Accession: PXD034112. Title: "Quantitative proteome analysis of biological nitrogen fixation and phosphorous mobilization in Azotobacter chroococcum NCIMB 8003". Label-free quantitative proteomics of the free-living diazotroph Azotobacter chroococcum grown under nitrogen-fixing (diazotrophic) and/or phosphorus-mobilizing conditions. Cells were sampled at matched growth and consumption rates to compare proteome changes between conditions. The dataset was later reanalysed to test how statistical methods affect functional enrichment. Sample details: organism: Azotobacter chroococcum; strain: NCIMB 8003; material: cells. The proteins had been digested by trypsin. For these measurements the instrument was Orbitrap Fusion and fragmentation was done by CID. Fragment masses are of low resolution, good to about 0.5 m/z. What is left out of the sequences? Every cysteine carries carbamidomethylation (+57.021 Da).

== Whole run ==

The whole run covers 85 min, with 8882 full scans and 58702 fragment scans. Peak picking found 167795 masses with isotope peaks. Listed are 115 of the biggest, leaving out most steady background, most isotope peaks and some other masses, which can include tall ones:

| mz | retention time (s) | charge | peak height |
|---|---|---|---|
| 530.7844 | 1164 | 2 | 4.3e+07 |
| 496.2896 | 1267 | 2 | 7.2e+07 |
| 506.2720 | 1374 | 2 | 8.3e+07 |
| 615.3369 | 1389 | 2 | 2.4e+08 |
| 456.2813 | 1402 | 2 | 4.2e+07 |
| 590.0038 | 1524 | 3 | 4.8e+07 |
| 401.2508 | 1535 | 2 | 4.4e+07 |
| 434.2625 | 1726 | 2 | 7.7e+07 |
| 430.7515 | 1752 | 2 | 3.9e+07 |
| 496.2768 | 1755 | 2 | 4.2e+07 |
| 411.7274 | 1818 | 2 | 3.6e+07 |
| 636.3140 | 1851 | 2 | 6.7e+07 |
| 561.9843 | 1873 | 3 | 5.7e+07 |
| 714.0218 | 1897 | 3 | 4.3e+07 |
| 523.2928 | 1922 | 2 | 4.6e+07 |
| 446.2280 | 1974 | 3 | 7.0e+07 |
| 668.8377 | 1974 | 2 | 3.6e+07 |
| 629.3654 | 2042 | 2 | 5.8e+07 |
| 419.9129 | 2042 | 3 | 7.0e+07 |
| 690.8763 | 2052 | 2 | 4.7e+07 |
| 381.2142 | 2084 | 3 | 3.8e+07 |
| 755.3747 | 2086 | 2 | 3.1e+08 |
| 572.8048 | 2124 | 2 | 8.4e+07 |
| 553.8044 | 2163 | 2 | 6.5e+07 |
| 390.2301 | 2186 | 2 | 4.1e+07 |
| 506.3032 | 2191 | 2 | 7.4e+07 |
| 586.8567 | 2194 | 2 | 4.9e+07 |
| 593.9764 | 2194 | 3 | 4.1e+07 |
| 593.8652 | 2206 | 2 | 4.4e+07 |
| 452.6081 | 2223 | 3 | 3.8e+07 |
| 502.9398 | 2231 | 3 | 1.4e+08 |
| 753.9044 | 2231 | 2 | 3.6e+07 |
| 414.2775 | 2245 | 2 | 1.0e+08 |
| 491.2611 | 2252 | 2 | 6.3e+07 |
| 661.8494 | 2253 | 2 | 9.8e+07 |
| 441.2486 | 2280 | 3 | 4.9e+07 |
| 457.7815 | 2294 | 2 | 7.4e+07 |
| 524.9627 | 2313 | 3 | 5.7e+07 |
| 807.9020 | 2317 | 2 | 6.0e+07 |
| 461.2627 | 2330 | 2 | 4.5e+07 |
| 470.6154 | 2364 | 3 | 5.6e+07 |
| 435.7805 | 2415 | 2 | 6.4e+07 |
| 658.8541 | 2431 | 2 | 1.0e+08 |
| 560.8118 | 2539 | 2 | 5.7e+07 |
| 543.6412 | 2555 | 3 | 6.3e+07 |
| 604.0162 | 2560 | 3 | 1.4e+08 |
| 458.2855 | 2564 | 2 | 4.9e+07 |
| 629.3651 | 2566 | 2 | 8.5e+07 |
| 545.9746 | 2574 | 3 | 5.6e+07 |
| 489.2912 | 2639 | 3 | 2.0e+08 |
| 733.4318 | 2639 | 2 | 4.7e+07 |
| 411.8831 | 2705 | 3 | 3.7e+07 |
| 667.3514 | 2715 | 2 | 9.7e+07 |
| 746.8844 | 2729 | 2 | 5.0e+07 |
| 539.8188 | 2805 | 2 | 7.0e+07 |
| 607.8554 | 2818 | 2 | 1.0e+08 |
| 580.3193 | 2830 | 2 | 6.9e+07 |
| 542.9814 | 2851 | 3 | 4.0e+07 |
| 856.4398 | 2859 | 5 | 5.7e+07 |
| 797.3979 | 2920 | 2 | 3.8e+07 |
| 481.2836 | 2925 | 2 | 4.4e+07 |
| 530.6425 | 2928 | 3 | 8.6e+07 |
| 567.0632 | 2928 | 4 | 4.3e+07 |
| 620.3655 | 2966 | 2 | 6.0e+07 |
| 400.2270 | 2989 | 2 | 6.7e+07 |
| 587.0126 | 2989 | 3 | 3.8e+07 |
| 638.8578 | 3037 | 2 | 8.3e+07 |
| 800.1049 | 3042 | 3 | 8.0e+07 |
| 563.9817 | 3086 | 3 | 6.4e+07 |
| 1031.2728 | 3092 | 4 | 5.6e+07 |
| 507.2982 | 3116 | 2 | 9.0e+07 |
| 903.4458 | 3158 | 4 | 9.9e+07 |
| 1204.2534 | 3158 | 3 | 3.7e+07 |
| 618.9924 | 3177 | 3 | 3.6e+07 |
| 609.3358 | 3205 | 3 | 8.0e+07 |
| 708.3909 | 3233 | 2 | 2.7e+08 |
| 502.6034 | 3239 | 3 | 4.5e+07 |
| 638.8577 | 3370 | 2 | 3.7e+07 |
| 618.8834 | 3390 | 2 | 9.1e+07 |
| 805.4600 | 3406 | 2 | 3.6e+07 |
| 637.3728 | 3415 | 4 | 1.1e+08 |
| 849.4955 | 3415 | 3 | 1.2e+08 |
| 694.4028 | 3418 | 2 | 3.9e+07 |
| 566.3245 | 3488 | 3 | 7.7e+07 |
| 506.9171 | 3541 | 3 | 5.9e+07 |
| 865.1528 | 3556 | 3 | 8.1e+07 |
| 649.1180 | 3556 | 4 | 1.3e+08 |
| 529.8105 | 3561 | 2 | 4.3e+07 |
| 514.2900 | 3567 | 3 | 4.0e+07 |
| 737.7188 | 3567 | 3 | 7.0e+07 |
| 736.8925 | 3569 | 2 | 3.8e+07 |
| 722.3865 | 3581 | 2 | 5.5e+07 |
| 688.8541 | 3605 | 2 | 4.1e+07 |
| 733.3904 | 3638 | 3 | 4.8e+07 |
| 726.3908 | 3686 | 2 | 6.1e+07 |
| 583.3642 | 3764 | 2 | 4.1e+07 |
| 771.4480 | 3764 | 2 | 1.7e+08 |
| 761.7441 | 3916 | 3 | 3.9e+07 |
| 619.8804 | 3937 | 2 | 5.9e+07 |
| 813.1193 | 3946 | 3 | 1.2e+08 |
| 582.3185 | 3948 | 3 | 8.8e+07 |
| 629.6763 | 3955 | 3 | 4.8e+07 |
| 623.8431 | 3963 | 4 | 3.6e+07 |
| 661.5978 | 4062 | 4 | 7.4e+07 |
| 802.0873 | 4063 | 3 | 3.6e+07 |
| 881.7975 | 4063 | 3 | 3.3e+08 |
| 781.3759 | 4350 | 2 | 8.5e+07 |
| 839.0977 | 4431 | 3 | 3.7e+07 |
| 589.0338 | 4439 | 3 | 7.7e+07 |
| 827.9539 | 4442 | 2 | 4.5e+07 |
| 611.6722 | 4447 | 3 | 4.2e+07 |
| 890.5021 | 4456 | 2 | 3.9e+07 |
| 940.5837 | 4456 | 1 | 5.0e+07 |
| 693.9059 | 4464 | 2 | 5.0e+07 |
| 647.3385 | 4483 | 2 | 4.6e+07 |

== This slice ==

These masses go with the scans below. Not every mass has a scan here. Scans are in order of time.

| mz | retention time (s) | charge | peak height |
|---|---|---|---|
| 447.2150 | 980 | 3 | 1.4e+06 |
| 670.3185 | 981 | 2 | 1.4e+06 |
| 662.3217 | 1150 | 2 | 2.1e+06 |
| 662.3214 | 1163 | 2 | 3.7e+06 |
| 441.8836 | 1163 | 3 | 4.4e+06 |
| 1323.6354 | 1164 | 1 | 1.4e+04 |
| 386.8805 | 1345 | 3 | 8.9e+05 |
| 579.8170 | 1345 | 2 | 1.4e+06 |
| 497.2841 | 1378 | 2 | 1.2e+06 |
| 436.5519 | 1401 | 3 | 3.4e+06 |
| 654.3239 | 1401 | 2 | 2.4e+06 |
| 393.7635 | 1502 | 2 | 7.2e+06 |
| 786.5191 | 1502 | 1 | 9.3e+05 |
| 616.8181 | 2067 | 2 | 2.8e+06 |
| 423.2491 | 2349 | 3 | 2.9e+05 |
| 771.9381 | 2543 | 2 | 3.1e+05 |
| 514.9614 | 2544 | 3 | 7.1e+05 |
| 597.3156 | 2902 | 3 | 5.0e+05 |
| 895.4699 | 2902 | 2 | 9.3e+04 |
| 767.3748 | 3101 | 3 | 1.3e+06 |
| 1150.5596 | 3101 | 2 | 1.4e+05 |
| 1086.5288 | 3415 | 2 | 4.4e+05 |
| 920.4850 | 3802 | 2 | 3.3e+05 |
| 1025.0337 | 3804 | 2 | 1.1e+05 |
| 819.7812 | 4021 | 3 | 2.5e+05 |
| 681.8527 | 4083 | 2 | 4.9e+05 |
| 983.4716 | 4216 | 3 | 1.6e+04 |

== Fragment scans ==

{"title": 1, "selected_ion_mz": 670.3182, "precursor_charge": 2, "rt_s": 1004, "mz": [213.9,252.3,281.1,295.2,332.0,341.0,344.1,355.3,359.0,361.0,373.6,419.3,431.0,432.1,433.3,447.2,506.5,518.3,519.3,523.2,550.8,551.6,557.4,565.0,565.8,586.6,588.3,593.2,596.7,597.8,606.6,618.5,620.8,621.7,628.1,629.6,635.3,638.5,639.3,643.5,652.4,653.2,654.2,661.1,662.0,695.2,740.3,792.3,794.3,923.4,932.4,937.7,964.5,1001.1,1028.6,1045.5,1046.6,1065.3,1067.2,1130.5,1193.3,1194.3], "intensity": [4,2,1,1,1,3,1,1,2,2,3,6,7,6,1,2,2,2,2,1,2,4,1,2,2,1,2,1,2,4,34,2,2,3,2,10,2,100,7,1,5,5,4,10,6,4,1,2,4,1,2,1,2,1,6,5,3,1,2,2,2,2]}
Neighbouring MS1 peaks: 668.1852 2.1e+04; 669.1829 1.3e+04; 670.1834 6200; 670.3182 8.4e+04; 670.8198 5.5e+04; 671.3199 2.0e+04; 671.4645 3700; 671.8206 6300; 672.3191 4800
Annotated peaks: 419.3 y4, 661.1 prec-H2O++, 695.2 y6, 792.3 b6, 794.3 y7, 1045.5 y9, 1046.6 y9 isotope, 1193.3 b10, 1194.3 b10 isotope
Ranking: {"FM[Oxidation]NHVM[Oxidation]ESGKK": "fairly high, 90%"}

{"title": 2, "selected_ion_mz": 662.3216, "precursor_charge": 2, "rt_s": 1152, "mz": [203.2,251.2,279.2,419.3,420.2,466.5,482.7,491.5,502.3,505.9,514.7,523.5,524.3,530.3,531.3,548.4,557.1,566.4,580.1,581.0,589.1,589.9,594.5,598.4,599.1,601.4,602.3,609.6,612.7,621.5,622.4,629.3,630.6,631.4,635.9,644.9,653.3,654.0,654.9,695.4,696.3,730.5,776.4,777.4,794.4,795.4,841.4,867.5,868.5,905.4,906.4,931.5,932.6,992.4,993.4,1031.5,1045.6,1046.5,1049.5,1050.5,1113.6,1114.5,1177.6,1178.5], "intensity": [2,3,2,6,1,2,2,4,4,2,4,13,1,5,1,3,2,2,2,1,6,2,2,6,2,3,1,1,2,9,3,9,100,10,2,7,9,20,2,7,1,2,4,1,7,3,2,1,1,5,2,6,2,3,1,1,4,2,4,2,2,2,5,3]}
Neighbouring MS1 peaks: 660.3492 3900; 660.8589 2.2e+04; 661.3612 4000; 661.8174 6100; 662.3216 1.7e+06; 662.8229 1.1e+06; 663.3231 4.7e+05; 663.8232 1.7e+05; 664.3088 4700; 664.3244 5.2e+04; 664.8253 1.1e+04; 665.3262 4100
Against scan 1, this peptide measures about 15.99 Da lighter. The peaks in common include that scan's y4, y6, y7 and y9. Moved by the same mass: that scan's b10 to 1177.6.
Annotated peaks: 251.2 a2, 419.3 y4, 420.2 y4 isotope, 502.3 a4, 523.5 y9++, 530.3 b4, 548.4 y5, 601.4 a5, 629.3 b5, 653.3 prec-H2O++, 695.4 y6, 696.3 y6 isotope, 794.4 y7, 795.4 y7 isotope, 905.4 b7, 906.4 b7 isotope, 931.5 y8, 932.6 y8 isotope, 992.4 b8, 993.4 b8 isotope, 1045.6 y9, 1046.5 y9 isotope, 1049.5 b9, 1050.5 b9 isotope, 1177.6 b10, 1178.5 b10 isotope
Ranking: {"FMNHVM[Oxidation]ESGKK": "high, 99%"}

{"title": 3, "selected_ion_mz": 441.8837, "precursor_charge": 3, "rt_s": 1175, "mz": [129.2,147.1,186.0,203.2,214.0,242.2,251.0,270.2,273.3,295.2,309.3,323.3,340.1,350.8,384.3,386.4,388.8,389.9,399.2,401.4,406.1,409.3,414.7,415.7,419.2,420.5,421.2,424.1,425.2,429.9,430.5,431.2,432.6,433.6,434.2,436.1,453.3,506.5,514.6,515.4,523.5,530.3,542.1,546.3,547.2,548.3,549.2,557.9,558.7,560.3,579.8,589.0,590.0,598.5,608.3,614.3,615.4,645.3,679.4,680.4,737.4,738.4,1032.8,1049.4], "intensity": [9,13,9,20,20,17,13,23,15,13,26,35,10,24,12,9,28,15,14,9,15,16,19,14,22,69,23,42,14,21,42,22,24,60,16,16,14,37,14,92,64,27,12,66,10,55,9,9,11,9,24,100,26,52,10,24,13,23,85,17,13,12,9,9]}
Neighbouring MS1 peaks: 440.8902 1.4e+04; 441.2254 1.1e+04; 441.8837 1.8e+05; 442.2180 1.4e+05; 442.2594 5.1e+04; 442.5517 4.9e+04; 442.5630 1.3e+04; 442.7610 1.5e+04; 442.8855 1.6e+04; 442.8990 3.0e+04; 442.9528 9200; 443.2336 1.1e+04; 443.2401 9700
Same neutral mass as scan 2, at another charge and at about the same time. A modification may sit on another residue here, which would move the fragments between the two sites. Shared peaks include scan 2's b9, y4 and y5.
Annotated peaks: 129.2 y1-H2O, 147.1 y1, 295.2 b2, 323.3 b5++, 340.1 y6++, 388.8 b6++, 401.4 y4-H2O, 409.3 b3, 419.2 y4, 436.1 prec-H2O+++, 453.3 b7++, 515.4 y9++, 546.3 b4, 547.2 b4 isotope, 548.3 y5, 549.2 y5 isotope, 589.0 y10++, 645.3 b5, 679.4 y6, 680.4 y6 isotope, 1049.4 b9
Ranking: {"FM[Oxidation]NHVMESGKK": "high, 99%"}

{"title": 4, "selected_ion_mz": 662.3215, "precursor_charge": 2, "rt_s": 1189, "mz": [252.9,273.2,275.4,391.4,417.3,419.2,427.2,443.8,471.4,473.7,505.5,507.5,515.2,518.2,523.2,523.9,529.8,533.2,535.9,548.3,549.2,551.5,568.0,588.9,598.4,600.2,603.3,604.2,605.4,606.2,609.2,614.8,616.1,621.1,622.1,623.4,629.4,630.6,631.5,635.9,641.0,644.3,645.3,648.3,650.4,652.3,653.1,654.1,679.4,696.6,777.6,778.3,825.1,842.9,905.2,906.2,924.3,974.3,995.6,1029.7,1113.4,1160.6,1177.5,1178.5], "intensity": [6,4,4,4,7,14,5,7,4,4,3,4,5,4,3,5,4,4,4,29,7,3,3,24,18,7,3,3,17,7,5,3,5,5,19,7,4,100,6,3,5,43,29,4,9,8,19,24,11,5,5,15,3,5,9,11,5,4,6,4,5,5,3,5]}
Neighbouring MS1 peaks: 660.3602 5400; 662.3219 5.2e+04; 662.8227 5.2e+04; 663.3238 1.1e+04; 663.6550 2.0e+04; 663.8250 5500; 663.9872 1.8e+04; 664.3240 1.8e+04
The same precursor as scan 2. A modification may sit on another residue here, which would move the fragments between the two sites. Shared peaks include that scan's b7, b10, y4 and y5.
Annotated peaks: 419.2 y4, 515.2 y9++, 518.2 a4, 548.3 y5, 549.2 y5 isotope, 588.9 y10++, 653.1 prec-H2O++, 654.1 prec-NH3++, 679.4 y6, 778.3 y7, 905.2 b7, 974.3 b8-H2O, 1177.5 b10
Ranking: {"FM[Oxidation]NHVMESGKK": "high, 99%"}

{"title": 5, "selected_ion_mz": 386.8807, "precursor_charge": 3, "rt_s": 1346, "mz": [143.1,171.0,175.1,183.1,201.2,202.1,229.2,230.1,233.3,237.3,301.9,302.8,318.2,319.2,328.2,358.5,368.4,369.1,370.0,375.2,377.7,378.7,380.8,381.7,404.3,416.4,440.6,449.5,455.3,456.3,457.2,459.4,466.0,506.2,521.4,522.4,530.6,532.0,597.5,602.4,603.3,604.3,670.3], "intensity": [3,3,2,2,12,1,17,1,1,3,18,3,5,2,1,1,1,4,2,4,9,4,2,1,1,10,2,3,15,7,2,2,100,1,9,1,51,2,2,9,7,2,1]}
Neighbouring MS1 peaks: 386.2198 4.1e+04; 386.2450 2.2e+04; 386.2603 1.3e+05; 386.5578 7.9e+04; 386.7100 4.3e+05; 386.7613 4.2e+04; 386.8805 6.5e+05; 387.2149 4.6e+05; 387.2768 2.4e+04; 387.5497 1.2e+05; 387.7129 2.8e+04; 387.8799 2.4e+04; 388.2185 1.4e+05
Annotated peaks: 201.2 a2, 229.2 b2, 416.4 y7++, 466.0 y8++, 521.4 y9-H2O++, 530.6 y9++
Ranking: {"VEVAVEKNDR": "high, 99%"}

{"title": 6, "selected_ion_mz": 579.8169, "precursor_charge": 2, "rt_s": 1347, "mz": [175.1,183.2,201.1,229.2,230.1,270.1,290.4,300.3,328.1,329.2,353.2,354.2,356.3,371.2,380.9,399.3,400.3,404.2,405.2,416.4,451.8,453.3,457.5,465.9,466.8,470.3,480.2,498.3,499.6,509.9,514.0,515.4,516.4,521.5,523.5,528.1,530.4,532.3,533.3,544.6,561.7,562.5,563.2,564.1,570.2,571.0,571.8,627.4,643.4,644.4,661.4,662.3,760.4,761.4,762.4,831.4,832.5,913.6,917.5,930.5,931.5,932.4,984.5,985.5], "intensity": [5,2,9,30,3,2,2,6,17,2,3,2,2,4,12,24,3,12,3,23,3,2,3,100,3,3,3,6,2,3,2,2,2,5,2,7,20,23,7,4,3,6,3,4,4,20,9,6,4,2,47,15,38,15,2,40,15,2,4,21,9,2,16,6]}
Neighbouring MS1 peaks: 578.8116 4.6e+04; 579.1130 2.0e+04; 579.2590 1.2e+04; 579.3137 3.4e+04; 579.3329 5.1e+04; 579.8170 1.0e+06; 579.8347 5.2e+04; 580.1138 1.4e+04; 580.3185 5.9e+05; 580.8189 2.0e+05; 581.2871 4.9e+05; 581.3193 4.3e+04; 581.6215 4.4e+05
Same neutral mass as scan 5, in a different charge state and at about the same time. The peaks in common include scan 5's b2, y7++, y8++ and y9++.
Annotated peaks: 175.1 y1, 201.1 a2, 229.2 b2, 300.3 a3, 328.1 b3, 371.2 a4, 380.9 y6++, 399.3 b4, 400.3 b4 isotope, 404.2 y3, 405.2 y3 isotope, 416.4 y7++, 465.9 y8++, 470.3 a5, 480.2 b5-H2O, 498.3 b5, 530.4 y9++, 532.3 y4, 533.3 y4 isotope, 571.0 prec-H2O++, 627.4 b6, 643.4 y5-H2O, 661.4 y5, 662.3 y5 isotope, 760.4 y6, 761.4 y6 isotope, 831.4 y7, 832.5 y7 isotope, 930.5 y8, 931.5 y8 isotope, 984.5 b9, 985.5 b9 isotope
Ranking: {"VEVAVEKNDR": "high, 99%"}

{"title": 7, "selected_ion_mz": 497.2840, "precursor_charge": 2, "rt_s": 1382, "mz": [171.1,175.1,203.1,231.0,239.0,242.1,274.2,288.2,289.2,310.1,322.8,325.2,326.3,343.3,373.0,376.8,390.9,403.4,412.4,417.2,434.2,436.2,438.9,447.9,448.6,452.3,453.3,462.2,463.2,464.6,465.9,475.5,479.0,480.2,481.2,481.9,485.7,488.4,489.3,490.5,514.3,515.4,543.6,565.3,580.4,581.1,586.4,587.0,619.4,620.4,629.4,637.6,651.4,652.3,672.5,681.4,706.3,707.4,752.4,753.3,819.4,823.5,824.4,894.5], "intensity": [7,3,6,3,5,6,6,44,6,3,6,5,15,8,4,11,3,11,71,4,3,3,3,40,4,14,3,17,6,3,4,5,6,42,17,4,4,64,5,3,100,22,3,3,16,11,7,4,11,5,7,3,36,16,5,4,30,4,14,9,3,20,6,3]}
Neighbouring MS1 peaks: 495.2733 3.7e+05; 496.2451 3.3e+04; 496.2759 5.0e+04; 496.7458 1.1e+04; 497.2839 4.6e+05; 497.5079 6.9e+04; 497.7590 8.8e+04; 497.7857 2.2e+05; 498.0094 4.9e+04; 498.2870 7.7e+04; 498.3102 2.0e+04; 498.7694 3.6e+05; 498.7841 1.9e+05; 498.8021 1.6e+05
Annotated peaks: 171.1 b2, 175.1 y1, 242.1 b3, 288.2 y2, 325.2 b4-H2O, 326.3 y5++, 343.3 b4, 376.8 y6++, 403.4 y7-H2O++, 412.4 y7++, 417.2 y3, 447.9 y8++, 462.2 b5-H2O, 463.2 b5-H2O isotope, 480.2 b5, 481.2 b5 isotope, 488.4 prec-H2O++, 514.3 y4, 515.4 y4 isotope, 651.4 y5, 652.3 y5 isotope, 706.3 b7, 707.4 b7 isotope, 752.4 y6, 819.4 b8, 823.5 y7, 824.4 y7 isotope, 894.5 y8
Ranking: {"VAATHPELR": "high, 99%"}

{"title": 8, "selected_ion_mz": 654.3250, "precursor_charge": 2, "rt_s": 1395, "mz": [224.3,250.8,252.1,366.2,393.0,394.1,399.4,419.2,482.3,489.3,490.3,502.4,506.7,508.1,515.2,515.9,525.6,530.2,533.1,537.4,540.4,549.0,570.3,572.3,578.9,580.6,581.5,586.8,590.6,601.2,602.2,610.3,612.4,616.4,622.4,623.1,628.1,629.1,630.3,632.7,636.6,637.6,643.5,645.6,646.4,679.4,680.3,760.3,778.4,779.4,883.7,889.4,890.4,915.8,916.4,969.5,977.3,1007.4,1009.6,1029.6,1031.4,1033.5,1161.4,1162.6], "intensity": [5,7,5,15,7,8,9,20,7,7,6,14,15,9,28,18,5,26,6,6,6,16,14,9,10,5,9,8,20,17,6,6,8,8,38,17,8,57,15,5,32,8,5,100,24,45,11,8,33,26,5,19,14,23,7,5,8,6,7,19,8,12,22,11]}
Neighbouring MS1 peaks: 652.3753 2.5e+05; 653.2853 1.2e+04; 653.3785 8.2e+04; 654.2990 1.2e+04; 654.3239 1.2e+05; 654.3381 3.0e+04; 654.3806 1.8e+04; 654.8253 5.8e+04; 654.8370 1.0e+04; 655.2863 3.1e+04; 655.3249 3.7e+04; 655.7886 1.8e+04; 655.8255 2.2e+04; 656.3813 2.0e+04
Compared with scan 4, this peptide measures about 15.99 Da lighter. Recurring here: scan 4's y4, y6, y7 and y9++. Shifted by that mass: that scan's b7 to 889.4, b10 to 1161.4.
Annotated peaks: 419.2 y4, 515.2 y9++, 530.2 b4, 629.1 b5, 630.3 b5 isotope, 645.6 prec-H2O++, 679.4 y6, 680.3 y6 isotope, 760.3 b6, 778.4 y7, 889.4 b7, 890.4 b7 isotope, 1029.6 y9, 1033.5 b9, 1161.4 b10, 1162.6 b10 isotope
Ranking: {"FMNHVMESGKK": "high, 99%"}

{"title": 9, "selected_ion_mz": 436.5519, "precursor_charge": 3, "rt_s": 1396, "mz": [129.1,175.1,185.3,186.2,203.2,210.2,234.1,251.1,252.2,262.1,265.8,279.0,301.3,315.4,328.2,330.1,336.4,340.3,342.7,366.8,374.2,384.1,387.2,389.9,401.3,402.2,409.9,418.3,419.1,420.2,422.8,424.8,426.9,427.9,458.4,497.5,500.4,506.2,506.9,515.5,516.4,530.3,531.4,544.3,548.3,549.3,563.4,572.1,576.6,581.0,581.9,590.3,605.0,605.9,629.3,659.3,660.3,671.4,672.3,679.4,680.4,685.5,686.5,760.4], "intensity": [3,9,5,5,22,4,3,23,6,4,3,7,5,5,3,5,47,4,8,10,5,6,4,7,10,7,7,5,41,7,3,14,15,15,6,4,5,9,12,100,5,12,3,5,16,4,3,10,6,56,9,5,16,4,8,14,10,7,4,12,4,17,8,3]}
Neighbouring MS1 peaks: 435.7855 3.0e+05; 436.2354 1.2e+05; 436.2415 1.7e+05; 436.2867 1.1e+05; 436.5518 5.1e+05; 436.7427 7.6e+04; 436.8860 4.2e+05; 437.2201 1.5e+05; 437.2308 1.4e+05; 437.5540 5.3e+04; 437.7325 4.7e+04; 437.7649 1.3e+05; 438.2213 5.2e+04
The same neutral mass as scan 8, in a different charge state and at about the same time. Shared peaks include scan 8's b5, y4, y6 and y9++.
Annotated peaks: 251.1 a2, 340.3 y6++, 389.9 y7++, 401.3 y4-H2O, 419.1 y4, 420.2 y4 isotope, 458.4 y8++, 515.5 y9++, 530.3 b4 or y5-H2O, 548.3 y5, 549.3 y5 isotope, 581.0 y10++, 629.3 b5, 679.4 y6, 680.4 y6 isotope
Ranking: {"FMNHVMESGKK": "high, 99%"}

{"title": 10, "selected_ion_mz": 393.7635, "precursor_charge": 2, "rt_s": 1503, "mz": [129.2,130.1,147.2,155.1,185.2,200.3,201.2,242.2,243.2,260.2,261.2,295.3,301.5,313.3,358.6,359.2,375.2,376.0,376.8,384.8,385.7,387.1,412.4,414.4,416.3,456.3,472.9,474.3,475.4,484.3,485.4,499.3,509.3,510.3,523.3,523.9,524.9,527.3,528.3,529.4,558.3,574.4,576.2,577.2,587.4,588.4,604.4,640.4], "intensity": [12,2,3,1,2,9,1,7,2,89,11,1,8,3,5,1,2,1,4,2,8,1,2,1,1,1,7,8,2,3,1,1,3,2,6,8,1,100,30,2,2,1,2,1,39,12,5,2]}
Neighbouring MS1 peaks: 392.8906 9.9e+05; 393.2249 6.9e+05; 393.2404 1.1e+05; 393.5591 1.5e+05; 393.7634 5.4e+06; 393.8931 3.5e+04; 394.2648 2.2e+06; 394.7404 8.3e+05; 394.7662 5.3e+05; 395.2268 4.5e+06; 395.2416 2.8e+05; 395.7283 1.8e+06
Annotated peaks: 129.2 y1-H2O, 147.2 y1, 200.3 b2, 242.2 y2-H2O, 260.2 y2, 313.3 b3, 375.2 y3, 385.7 prec-NH3++, 412.4 b4, 474.3 y4, 475.4 y4 isotope, 509.3 b5-H2O, 527.3 b5, 528.3 b5 isotope, 587.4 y5, 588.4 y5 isotope, 640.4 b6
Ranking: {"AKIVDIK": "fairly high, 90%"}

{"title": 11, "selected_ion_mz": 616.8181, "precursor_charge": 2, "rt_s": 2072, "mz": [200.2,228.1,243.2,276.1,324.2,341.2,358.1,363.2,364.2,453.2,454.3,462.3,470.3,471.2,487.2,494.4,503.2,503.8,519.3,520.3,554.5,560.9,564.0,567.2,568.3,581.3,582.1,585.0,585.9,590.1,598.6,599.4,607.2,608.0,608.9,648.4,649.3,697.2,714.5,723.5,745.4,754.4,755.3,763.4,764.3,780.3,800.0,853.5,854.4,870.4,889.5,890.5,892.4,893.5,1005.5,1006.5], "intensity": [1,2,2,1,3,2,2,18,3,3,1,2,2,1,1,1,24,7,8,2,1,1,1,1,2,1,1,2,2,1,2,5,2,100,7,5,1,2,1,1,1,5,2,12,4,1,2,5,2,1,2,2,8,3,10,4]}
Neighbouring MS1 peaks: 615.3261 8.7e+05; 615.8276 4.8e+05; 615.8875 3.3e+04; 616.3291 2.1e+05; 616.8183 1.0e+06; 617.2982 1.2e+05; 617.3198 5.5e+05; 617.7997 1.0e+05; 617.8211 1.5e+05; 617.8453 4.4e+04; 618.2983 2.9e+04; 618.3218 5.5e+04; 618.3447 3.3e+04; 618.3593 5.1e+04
Annotated peaks: 324.2 b3-NH3, 363.2 y3, 364.2 y3 isotope, 453.2 b4-NH3, 454.3 b4-NH3 isotope, 462.3 y4, 470.3 b4, 503.2 y9++, 519.3 y5, 520.3 y5 isotope, 568.3 b5-NH3, 608.0 prec-H2O++, 648.4 y6, 649.3 y6 isotope, 697.2 b6-NH3, 754.4 b7-NH3, 755.3 b7-NH3 isotope, 763.4 y7, 764.3 y7 isotope, 853.5 b8-NH3, 854.4 b8-NH3 isotope, 892.4 y8, 893.5 y8 isotope, 1005.5 y9, 1006.5 y9 isotope
Ranking: {"QVLEDEGVSTR": "high, 99%"}

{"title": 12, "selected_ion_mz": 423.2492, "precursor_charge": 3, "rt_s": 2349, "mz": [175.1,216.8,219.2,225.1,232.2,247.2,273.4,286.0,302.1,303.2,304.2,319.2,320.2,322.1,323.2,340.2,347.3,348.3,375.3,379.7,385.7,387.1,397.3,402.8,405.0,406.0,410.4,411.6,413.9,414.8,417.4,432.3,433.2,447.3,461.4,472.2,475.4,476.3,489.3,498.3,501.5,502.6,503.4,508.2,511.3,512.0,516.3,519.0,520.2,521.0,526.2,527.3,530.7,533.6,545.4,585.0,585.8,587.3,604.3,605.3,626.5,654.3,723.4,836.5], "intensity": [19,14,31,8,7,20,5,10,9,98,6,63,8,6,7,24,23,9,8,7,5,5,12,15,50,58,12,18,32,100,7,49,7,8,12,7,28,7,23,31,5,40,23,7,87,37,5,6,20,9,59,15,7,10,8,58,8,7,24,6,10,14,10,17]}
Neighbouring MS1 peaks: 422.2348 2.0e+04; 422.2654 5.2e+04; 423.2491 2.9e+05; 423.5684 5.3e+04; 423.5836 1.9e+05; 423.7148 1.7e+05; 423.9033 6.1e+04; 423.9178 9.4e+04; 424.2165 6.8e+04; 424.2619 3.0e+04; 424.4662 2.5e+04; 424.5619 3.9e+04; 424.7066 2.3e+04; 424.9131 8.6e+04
Annotated peaks: 175.1 y1, 216.8 y4++, 219.2 a2, 232.2 y2, 247.2 b2, 273.4 y5++, 319.2 y3, 347.3 a3, 375.3 b3, 432.3 y4, 433.2 y4 isotope, 447.3 y8++, 475.4 b8++, 511.3 y9++, 519.0 b9++, 545.4 y5, 585.0 y10++, 723.4 b6, 836.5 b7
Ranking: {"VFQKGYLLSGR": "fairly high, 90%", "VFQKGYLISGR": "very low, 10%"}
Mass alone cannot separate the I and L versions.

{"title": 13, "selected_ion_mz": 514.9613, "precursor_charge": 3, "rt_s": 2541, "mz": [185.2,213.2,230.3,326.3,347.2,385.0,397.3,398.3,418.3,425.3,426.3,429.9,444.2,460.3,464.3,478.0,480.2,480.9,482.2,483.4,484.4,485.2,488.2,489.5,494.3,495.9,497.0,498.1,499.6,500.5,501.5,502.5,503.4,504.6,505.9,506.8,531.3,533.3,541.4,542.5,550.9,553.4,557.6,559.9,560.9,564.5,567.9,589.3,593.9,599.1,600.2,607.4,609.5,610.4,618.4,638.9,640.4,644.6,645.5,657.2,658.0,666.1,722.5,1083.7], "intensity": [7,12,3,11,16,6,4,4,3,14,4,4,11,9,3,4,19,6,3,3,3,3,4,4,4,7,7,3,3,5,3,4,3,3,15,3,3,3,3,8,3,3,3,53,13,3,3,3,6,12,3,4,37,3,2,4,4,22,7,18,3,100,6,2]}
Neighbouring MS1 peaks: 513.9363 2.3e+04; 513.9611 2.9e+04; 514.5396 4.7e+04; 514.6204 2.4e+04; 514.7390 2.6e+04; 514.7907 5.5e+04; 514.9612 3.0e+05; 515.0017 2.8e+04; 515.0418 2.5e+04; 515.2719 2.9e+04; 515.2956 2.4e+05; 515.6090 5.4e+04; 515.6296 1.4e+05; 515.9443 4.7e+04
Annotated peaks: 185.2 a2, 213.2 b2, 326.3 b3, 347.2 y3, 425.3 b4 or b9-H2O++, 444.2 y13+++, 460.3 y4, 464.3 b5-H2O, 495.9 y9++, 531.3 y10++, 542.5 b11++, 553.4 b6, 559.9 y11++, 589.3 y5, 599.1 b12++, 609.5 y12++, 657.2 y13-H2O++ or y13-NH3++, 666.1 y13++, 722.5 y14++, 1083.7 b11
Ranking: {"VLLVGAGKESELGDR": "high, 99%"}

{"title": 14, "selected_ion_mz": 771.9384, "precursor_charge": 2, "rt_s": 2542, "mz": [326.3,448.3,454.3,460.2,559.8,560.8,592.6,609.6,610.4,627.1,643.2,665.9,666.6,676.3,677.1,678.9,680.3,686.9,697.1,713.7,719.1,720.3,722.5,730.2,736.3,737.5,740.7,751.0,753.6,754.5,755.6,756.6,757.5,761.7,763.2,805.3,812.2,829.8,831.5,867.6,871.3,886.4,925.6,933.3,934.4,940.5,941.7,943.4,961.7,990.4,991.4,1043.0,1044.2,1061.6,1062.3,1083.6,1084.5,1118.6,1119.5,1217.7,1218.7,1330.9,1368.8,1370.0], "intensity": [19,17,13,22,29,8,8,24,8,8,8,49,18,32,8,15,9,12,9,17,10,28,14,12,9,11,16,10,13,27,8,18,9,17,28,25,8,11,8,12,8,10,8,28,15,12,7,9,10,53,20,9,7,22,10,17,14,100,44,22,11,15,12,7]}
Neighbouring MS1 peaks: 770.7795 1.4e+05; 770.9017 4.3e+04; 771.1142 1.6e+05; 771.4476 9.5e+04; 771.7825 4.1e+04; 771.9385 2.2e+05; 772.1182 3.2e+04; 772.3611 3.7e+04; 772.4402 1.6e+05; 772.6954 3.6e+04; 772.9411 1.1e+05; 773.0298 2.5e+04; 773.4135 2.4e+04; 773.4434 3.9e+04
Same neutral mass as scan 13, in a different charge state and at about the same time. The peaks in common include scan 13's b3, b11, y4, y11++, y12++, y13++ and y14++.
Annotated peaks: 326.3 b3, 454.3 a5, 460.2 y4, 559.8 y11++, 609.6 y12++, 610.4 b7, 665.9 y13++, 676.3 y6, 677.1 y6 isotope, 722.5 y14++, 763.2 prec-H2O++, 805.3 y7, 867.6 b9, 990.4 y9, 991.4 y9 isotope, 1061.6 y10, 1083.6 b11, 1084.5 b11 isotope, 1118.6 y11, 1119.5 y11 isotope, 1217.7 y12, 1218.7 y12 isotope, 1368.8 b14
Ranking: {"VLLVGAGKESELGDR": "high, 98%"}

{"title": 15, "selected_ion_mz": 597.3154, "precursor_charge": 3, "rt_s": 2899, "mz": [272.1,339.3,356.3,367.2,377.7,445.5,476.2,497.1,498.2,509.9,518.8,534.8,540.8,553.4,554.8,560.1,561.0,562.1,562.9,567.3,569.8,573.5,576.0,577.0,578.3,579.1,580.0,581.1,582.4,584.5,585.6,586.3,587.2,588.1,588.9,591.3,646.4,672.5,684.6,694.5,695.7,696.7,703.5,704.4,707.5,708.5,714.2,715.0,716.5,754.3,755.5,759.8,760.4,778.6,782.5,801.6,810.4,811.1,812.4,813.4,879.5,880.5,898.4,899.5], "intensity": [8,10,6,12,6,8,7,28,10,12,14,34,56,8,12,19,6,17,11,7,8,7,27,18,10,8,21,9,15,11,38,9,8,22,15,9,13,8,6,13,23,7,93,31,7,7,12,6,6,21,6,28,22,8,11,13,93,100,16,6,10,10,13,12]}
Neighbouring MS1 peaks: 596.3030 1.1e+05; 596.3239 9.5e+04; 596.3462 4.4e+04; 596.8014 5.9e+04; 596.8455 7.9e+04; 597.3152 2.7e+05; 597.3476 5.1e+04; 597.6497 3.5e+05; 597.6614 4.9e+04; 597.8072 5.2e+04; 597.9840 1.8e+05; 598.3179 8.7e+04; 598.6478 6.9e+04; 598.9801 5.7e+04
Annotated peaks: 272.1 b3, 367.2 b4-H2O, 377.7 y6++, 476.2 y4, 518.8 b10++, 540.8 y14+++, 582.4 b6-H2O, 591.3 y5, 646.4 y11++, 703.5 y12++, 754.3 y6, 755.5 y6 isotope, 759.8 y13++, 810.4 y14++
Ranking: {"GITINTAHVEYDSTIR": "high, 99%"}

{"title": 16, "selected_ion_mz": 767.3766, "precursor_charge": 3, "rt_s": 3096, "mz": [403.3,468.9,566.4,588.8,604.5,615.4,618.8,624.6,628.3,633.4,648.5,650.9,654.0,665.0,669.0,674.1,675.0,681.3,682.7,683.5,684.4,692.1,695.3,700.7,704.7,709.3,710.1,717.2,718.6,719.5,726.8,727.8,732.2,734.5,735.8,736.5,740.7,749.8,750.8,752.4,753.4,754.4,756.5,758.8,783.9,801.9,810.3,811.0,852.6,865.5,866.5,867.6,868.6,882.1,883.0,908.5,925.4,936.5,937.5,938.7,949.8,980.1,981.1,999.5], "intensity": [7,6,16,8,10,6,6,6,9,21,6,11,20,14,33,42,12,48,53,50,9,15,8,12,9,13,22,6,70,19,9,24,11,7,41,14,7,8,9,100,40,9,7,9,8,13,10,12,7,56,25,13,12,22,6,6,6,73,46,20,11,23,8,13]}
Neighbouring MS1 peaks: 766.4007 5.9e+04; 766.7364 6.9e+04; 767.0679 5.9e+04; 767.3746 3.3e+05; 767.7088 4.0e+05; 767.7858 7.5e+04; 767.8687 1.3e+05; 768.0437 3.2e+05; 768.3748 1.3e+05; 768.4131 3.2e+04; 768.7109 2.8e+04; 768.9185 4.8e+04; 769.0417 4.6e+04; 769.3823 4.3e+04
Annotated peaks: 403.3 y3, 468.9 y8++, 566.4 y4, 633.4 b12++, 681.3 y5, 682.7 b13++, 718.6 b14++, 752.4 y6, 753.4 y6 isotope, 865.5 y7, 866.5 y7 isotope, 908.5 b8, 936.5 y8, 937.5 y8 isotope, 949.8 b18++
Ranking: {"FASTREESGDQGVALADYVER": "high, 99%"}

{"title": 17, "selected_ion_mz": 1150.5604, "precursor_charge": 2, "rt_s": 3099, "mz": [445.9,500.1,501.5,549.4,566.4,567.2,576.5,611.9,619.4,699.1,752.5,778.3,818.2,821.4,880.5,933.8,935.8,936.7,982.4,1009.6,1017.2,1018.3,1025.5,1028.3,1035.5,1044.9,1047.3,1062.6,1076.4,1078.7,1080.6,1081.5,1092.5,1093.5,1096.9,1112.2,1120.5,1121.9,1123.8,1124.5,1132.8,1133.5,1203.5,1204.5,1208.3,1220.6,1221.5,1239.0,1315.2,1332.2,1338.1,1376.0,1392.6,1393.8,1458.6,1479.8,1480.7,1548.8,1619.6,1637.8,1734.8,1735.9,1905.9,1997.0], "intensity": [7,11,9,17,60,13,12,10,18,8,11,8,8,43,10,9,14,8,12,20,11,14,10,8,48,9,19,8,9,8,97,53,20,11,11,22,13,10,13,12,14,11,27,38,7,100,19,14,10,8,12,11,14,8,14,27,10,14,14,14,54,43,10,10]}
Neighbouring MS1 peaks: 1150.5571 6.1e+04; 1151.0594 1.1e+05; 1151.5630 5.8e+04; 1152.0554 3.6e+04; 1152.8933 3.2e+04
Annotated peaks: 549.4 y4-NH3, 566.4 y4, 567.2 y4 isotope, 752.5 y6, 821.4 b7, 880.5 a8, 1035.5 y9, 1062.6 b10-H2O, 1080.6 b10, 1081.5 b10 isotope, 1092.5 y10, 1093.5 y10 isotope, 1208.3 b11, 1220.6 y11, 1221.5 y11 isotope, 1392.6 y13, 1393.8 y13 isotope, 1479.8 y14, 1480.7 y14 isotope, 1548.8 b15, 1619.6 b16, 1734.8 b17, 1735.9 b17 isotope, 1997.0 b19
Ranking: {"FASTREESGDQGVALADYVER": "high, 99%"}

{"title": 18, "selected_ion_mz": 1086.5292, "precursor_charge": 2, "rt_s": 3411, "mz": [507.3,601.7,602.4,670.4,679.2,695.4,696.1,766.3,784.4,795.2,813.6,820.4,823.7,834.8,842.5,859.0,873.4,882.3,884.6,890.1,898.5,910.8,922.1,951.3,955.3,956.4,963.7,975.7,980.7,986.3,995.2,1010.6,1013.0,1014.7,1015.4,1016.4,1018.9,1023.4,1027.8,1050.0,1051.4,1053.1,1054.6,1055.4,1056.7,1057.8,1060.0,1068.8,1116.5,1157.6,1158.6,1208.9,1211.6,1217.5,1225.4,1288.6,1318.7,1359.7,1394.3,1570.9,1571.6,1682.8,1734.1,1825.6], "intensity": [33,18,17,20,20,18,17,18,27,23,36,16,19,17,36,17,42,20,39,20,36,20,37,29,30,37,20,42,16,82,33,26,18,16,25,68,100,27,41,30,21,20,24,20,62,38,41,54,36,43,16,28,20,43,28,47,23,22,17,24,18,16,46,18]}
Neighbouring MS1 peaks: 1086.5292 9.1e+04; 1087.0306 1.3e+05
Annotated peaks: 602.4 b5, 813.6 b7, 884.6 b8, 963.7 y18++, 1013.0 y19++, 1015.4 y9, 1056.7 b10, 1057.8 b10 isotope, 1116.5 y10, 1157.6 b11, 1158.6 b11 isotope, 1217.5 y11, 1288.6 y12, 1359.7 y13
Ranking: {"FVIKNPNAATTCGCGQSFSI": "fairly high, 90%"}

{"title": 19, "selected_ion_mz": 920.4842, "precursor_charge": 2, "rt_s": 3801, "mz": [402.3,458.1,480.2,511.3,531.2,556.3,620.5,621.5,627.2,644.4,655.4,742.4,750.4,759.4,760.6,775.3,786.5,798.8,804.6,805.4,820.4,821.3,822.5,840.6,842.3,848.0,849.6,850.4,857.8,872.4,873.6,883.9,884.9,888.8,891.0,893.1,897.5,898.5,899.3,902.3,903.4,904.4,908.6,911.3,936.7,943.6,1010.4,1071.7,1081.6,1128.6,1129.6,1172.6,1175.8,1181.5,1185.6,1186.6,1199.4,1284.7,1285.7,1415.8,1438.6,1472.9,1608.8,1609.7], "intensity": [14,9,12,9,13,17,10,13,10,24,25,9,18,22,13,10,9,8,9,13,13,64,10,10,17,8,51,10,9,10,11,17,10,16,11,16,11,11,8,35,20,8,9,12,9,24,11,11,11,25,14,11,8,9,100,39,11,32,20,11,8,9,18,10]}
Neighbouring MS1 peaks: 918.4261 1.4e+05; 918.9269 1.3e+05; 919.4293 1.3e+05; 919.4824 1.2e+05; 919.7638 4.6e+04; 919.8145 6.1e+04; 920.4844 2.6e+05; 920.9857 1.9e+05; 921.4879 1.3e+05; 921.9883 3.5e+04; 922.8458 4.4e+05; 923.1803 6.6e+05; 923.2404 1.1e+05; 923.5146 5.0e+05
Annotated peaks: 402.3 y4, 531.2 y5, 556.3 b7, 644.4 y6, 655.4 b8, 742.4 y7-NH3, 759.4 y7, 760.6 y7 isotope, 821.3 y17++, 849.6 y18++, 872.4 y8, 897.5 b11, 943.6 y9, 1071.7 y10, 1081.6 b13, 1128.6 y11, 1129.6 y11 isotope, 1185.6 y12, 1186.6 y12 isotope, 1284.7 y13, 1285.7 y13 isotope, 1415.8 y14, 1438.6 b16, 1472.9 y15, 1608.8 b18, 1609.7 b18 isotope
Ranking: {"AAGPAGMVGGQAIDLEAVGR": "high, 99%"}

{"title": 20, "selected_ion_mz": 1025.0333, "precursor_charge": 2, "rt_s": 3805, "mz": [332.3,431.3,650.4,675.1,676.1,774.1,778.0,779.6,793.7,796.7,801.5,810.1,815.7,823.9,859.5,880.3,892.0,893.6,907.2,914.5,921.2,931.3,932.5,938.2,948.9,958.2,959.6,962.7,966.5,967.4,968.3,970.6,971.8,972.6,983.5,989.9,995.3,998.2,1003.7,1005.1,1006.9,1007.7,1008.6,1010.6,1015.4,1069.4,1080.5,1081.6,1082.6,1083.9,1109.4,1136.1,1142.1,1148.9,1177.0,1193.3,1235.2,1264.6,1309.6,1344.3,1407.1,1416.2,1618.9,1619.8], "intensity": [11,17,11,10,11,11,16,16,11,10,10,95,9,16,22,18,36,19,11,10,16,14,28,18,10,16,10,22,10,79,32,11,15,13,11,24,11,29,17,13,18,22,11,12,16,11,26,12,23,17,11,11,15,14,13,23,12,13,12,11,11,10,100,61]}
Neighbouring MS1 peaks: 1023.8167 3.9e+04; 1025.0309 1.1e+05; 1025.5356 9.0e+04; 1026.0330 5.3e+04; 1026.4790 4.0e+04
Annotated peaks: 332.3 b3, 431.3 b4, 810.1 y14++, 859.5 y15++, 880.3 y7, 967.4 y8, 968.3 y8 isotope, 1080.5 y9, 1081.6 y9 isotope, 1082.6 b10, 1264.6 y11, 1618.9 y14, 1619.8 y14 isotope
Ranking: {"FLAVPQEALISTM[Oxidation]QDNQK": "fairly high, 90%"}

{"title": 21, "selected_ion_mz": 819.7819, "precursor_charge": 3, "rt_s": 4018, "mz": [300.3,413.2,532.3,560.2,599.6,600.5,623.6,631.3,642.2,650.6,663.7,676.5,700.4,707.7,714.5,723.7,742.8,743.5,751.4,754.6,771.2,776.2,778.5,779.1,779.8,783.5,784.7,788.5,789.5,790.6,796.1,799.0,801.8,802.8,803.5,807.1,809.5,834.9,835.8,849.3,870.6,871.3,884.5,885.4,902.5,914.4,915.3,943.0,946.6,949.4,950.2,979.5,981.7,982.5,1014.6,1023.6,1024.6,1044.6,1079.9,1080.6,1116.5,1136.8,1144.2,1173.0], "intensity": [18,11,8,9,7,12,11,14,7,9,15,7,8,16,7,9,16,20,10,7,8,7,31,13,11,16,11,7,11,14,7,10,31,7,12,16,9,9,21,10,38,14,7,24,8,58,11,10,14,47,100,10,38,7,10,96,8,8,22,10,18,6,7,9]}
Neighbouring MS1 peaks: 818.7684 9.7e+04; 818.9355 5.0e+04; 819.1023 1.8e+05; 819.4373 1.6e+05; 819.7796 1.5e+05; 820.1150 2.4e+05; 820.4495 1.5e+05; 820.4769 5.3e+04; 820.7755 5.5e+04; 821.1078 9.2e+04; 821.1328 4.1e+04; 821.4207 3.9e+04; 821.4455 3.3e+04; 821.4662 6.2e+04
Annotated peaks: 300.3 b3, 413.2 b4, 532.3 a5, 560.2 b5, 631.3 b6, 663.7 y11++, 700.4 b7-H2O, 707.7 y12++, 742.8 y13++, 778.5 y14++, 779.1 b16++, 789.5 b8, 834.9 y15++, 870.6 y16++, 902.5 b9, 914.4 y17++, 949.4 y18++, 1044.6 b11, 1079.9 y20++, 1144.2 y21++, 1173.0 y22++
Ranking: {"LGELFASAIAASQPEAREEVLQK": "high, 99%"}

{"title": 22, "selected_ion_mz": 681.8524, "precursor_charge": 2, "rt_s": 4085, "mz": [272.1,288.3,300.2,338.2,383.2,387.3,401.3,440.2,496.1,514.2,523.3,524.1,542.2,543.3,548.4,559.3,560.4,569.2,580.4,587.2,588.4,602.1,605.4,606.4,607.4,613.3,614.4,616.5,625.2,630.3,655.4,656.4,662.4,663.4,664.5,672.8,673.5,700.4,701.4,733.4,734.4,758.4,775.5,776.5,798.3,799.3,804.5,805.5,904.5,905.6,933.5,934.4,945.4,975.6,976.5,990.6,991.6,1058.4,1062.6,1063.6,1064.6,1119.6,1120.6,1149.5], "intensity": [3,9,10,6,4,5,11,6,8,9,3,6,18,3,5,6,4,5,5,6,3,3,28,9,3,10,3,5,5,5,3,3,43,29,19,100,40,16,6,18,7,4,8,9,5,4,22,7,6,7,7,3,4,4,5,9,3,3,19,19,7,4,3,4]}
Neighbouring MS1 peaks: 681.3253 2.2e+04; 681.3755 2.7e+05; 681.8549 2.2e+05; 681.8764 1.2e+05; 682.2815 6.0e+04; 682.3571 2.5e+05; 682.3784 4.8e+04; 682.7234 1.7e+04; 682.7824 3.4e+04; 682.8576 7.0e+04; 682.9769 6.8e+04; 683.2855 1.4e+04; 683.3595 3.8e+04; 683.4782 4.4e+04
Annotated peaks: 288.3 y2, 383.2 y3-H2O, 401.3 y3, 496.1 y8++, 542.2 b4-NH3, 543.3 b4-NH3 isotope, 548.4 y4, 559.3 b4, 605.4 y5, 606.4 y5 isotope, 613.3 b5-NH3, 614.4 b5-NH3 isotope, 630.3 b5, 672.8 prec-H2O++, 733.4 y6, 734.4 y6 isotope, 758.4 b6, 798.3 b7-NH3, 804.5 y7, 805.5 y7 isotope, 945.4 b8-NH3, 990.6 y8, 991.6 y8 isotope, 1058.4 b9-NH3, 1119.6 y9, 1120.6 y9 isotope
Ranking: {"QDEWAQGFILR": "high, 99%"}

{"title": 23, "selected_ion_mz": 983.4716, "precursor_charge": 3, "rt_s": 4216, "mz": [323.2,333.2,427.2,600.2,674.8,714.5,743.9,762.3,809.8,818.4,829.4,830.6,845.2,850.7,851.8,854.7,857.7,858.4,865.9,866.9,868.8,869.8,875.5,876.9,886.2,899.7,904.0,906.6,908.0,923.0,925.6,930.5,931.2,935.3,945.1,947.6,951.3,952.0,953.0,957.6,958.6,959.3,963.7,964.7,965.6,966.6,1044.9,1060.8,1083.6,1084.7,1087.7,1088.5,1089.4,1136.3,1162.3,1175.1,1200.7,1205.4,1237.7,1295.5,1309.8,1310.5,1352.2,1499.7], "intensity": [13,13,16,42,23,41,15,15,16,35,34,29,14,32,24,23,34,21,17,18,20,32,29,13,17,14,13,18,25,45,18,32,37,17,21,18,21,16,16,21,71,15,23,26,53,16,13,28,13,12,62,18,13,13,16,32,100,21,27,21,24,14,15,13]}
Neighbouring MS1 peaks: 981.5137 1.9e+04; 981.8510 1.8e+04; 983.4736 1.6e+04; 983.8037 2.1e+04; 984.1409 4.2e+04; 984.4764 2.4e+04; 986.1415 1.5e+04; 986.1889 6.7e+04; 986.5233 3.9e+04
Annotated peaks: 333.2 y3, 600.2 y6, 714.5 y7, 818.4 b14++, 829.4 y8, 865.9 b15-H2O++, 930.5 b8, 931.2 b16++, 958.6 y9, 1060.8 b18++, 1087.7 y10, 1088.5 y10 isotope, 1175.1 b20++, 1200.7 y11, 1352.2 b24++, 1499.7 y14
Ranking: {"LRDNAECADQEFDAILEEDNPGLSVK": "medium, 75%", "LRDNAECADQEFDALLEEDNPGLSVK": "very low, 10%"}
Mass alone cannot separate the I and L versions.

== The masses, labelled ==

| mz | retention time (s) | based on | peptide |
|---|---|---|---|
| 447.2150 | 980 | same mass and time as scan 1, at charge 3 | FM[Oxidation]NHVM[Oxidation]ESGKK |
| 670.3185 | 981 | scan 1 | FM[Oxidation]NHVM[Oxidation]ESGKK |
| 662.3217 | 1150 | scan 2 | FMNHVM[Oxidation]ESGKK |
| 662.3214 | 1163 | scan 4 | FM[Oxidation]NHVMESGKK |
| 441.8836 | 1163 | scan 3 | FM[Oxidation]NHVMESGKK |
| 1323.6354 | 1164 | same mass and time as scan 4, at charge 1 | FM[Oxidation]NHVMESGKK |
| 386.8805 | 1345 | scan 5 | VEVAVEKNDR |
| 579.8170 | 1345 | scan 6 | VEVAVEKNDR |
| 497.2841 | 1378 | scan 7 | VAATHPELR |
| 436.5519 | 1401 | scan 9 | FMNHVMESGKK |
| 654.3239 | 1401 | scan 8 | FMNHVMESGKK |
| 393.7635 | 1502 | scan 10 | AKIVDIK |
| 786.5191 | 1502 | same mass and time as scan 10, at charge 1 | AKIVDIK |
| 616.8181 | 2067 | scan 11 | QVLEDEGVSTR |
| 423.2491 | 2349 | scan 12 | VFQKGYLLSGR |
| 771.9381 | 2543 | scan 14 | VLLVGAGKESELGDR |
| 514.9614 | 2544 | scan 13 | VLLVGAGKESELGDR |
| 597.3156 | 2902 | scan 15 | GITINTAHVEYDSTIR |
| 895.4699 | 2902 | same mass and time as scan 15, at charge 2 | GITINTAHVEYDSTIR |
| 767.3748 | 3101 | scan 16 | FASTREESGDQGVALADYVER |
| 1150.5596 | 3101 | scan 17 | FASTREESGDQGVALADYVER |
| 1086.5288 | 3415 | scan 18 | FVIKNPNAATTCGCGQSFSI |
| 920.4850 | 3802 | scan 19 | AAGPAGMVGGQAIDLEAVGR |
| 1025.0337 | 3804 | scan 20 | FLAVPQEALISTM[Oxidation]QDNQK |
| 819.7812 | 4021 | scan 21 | LGELFASAIAASQPEAREEVLQK |
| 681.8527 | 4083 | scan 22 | QDEWAQGFILR |
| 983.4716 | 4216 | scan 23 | LRDNAECADQEFDAILEEDNPGLSVK (I or L uncertain) |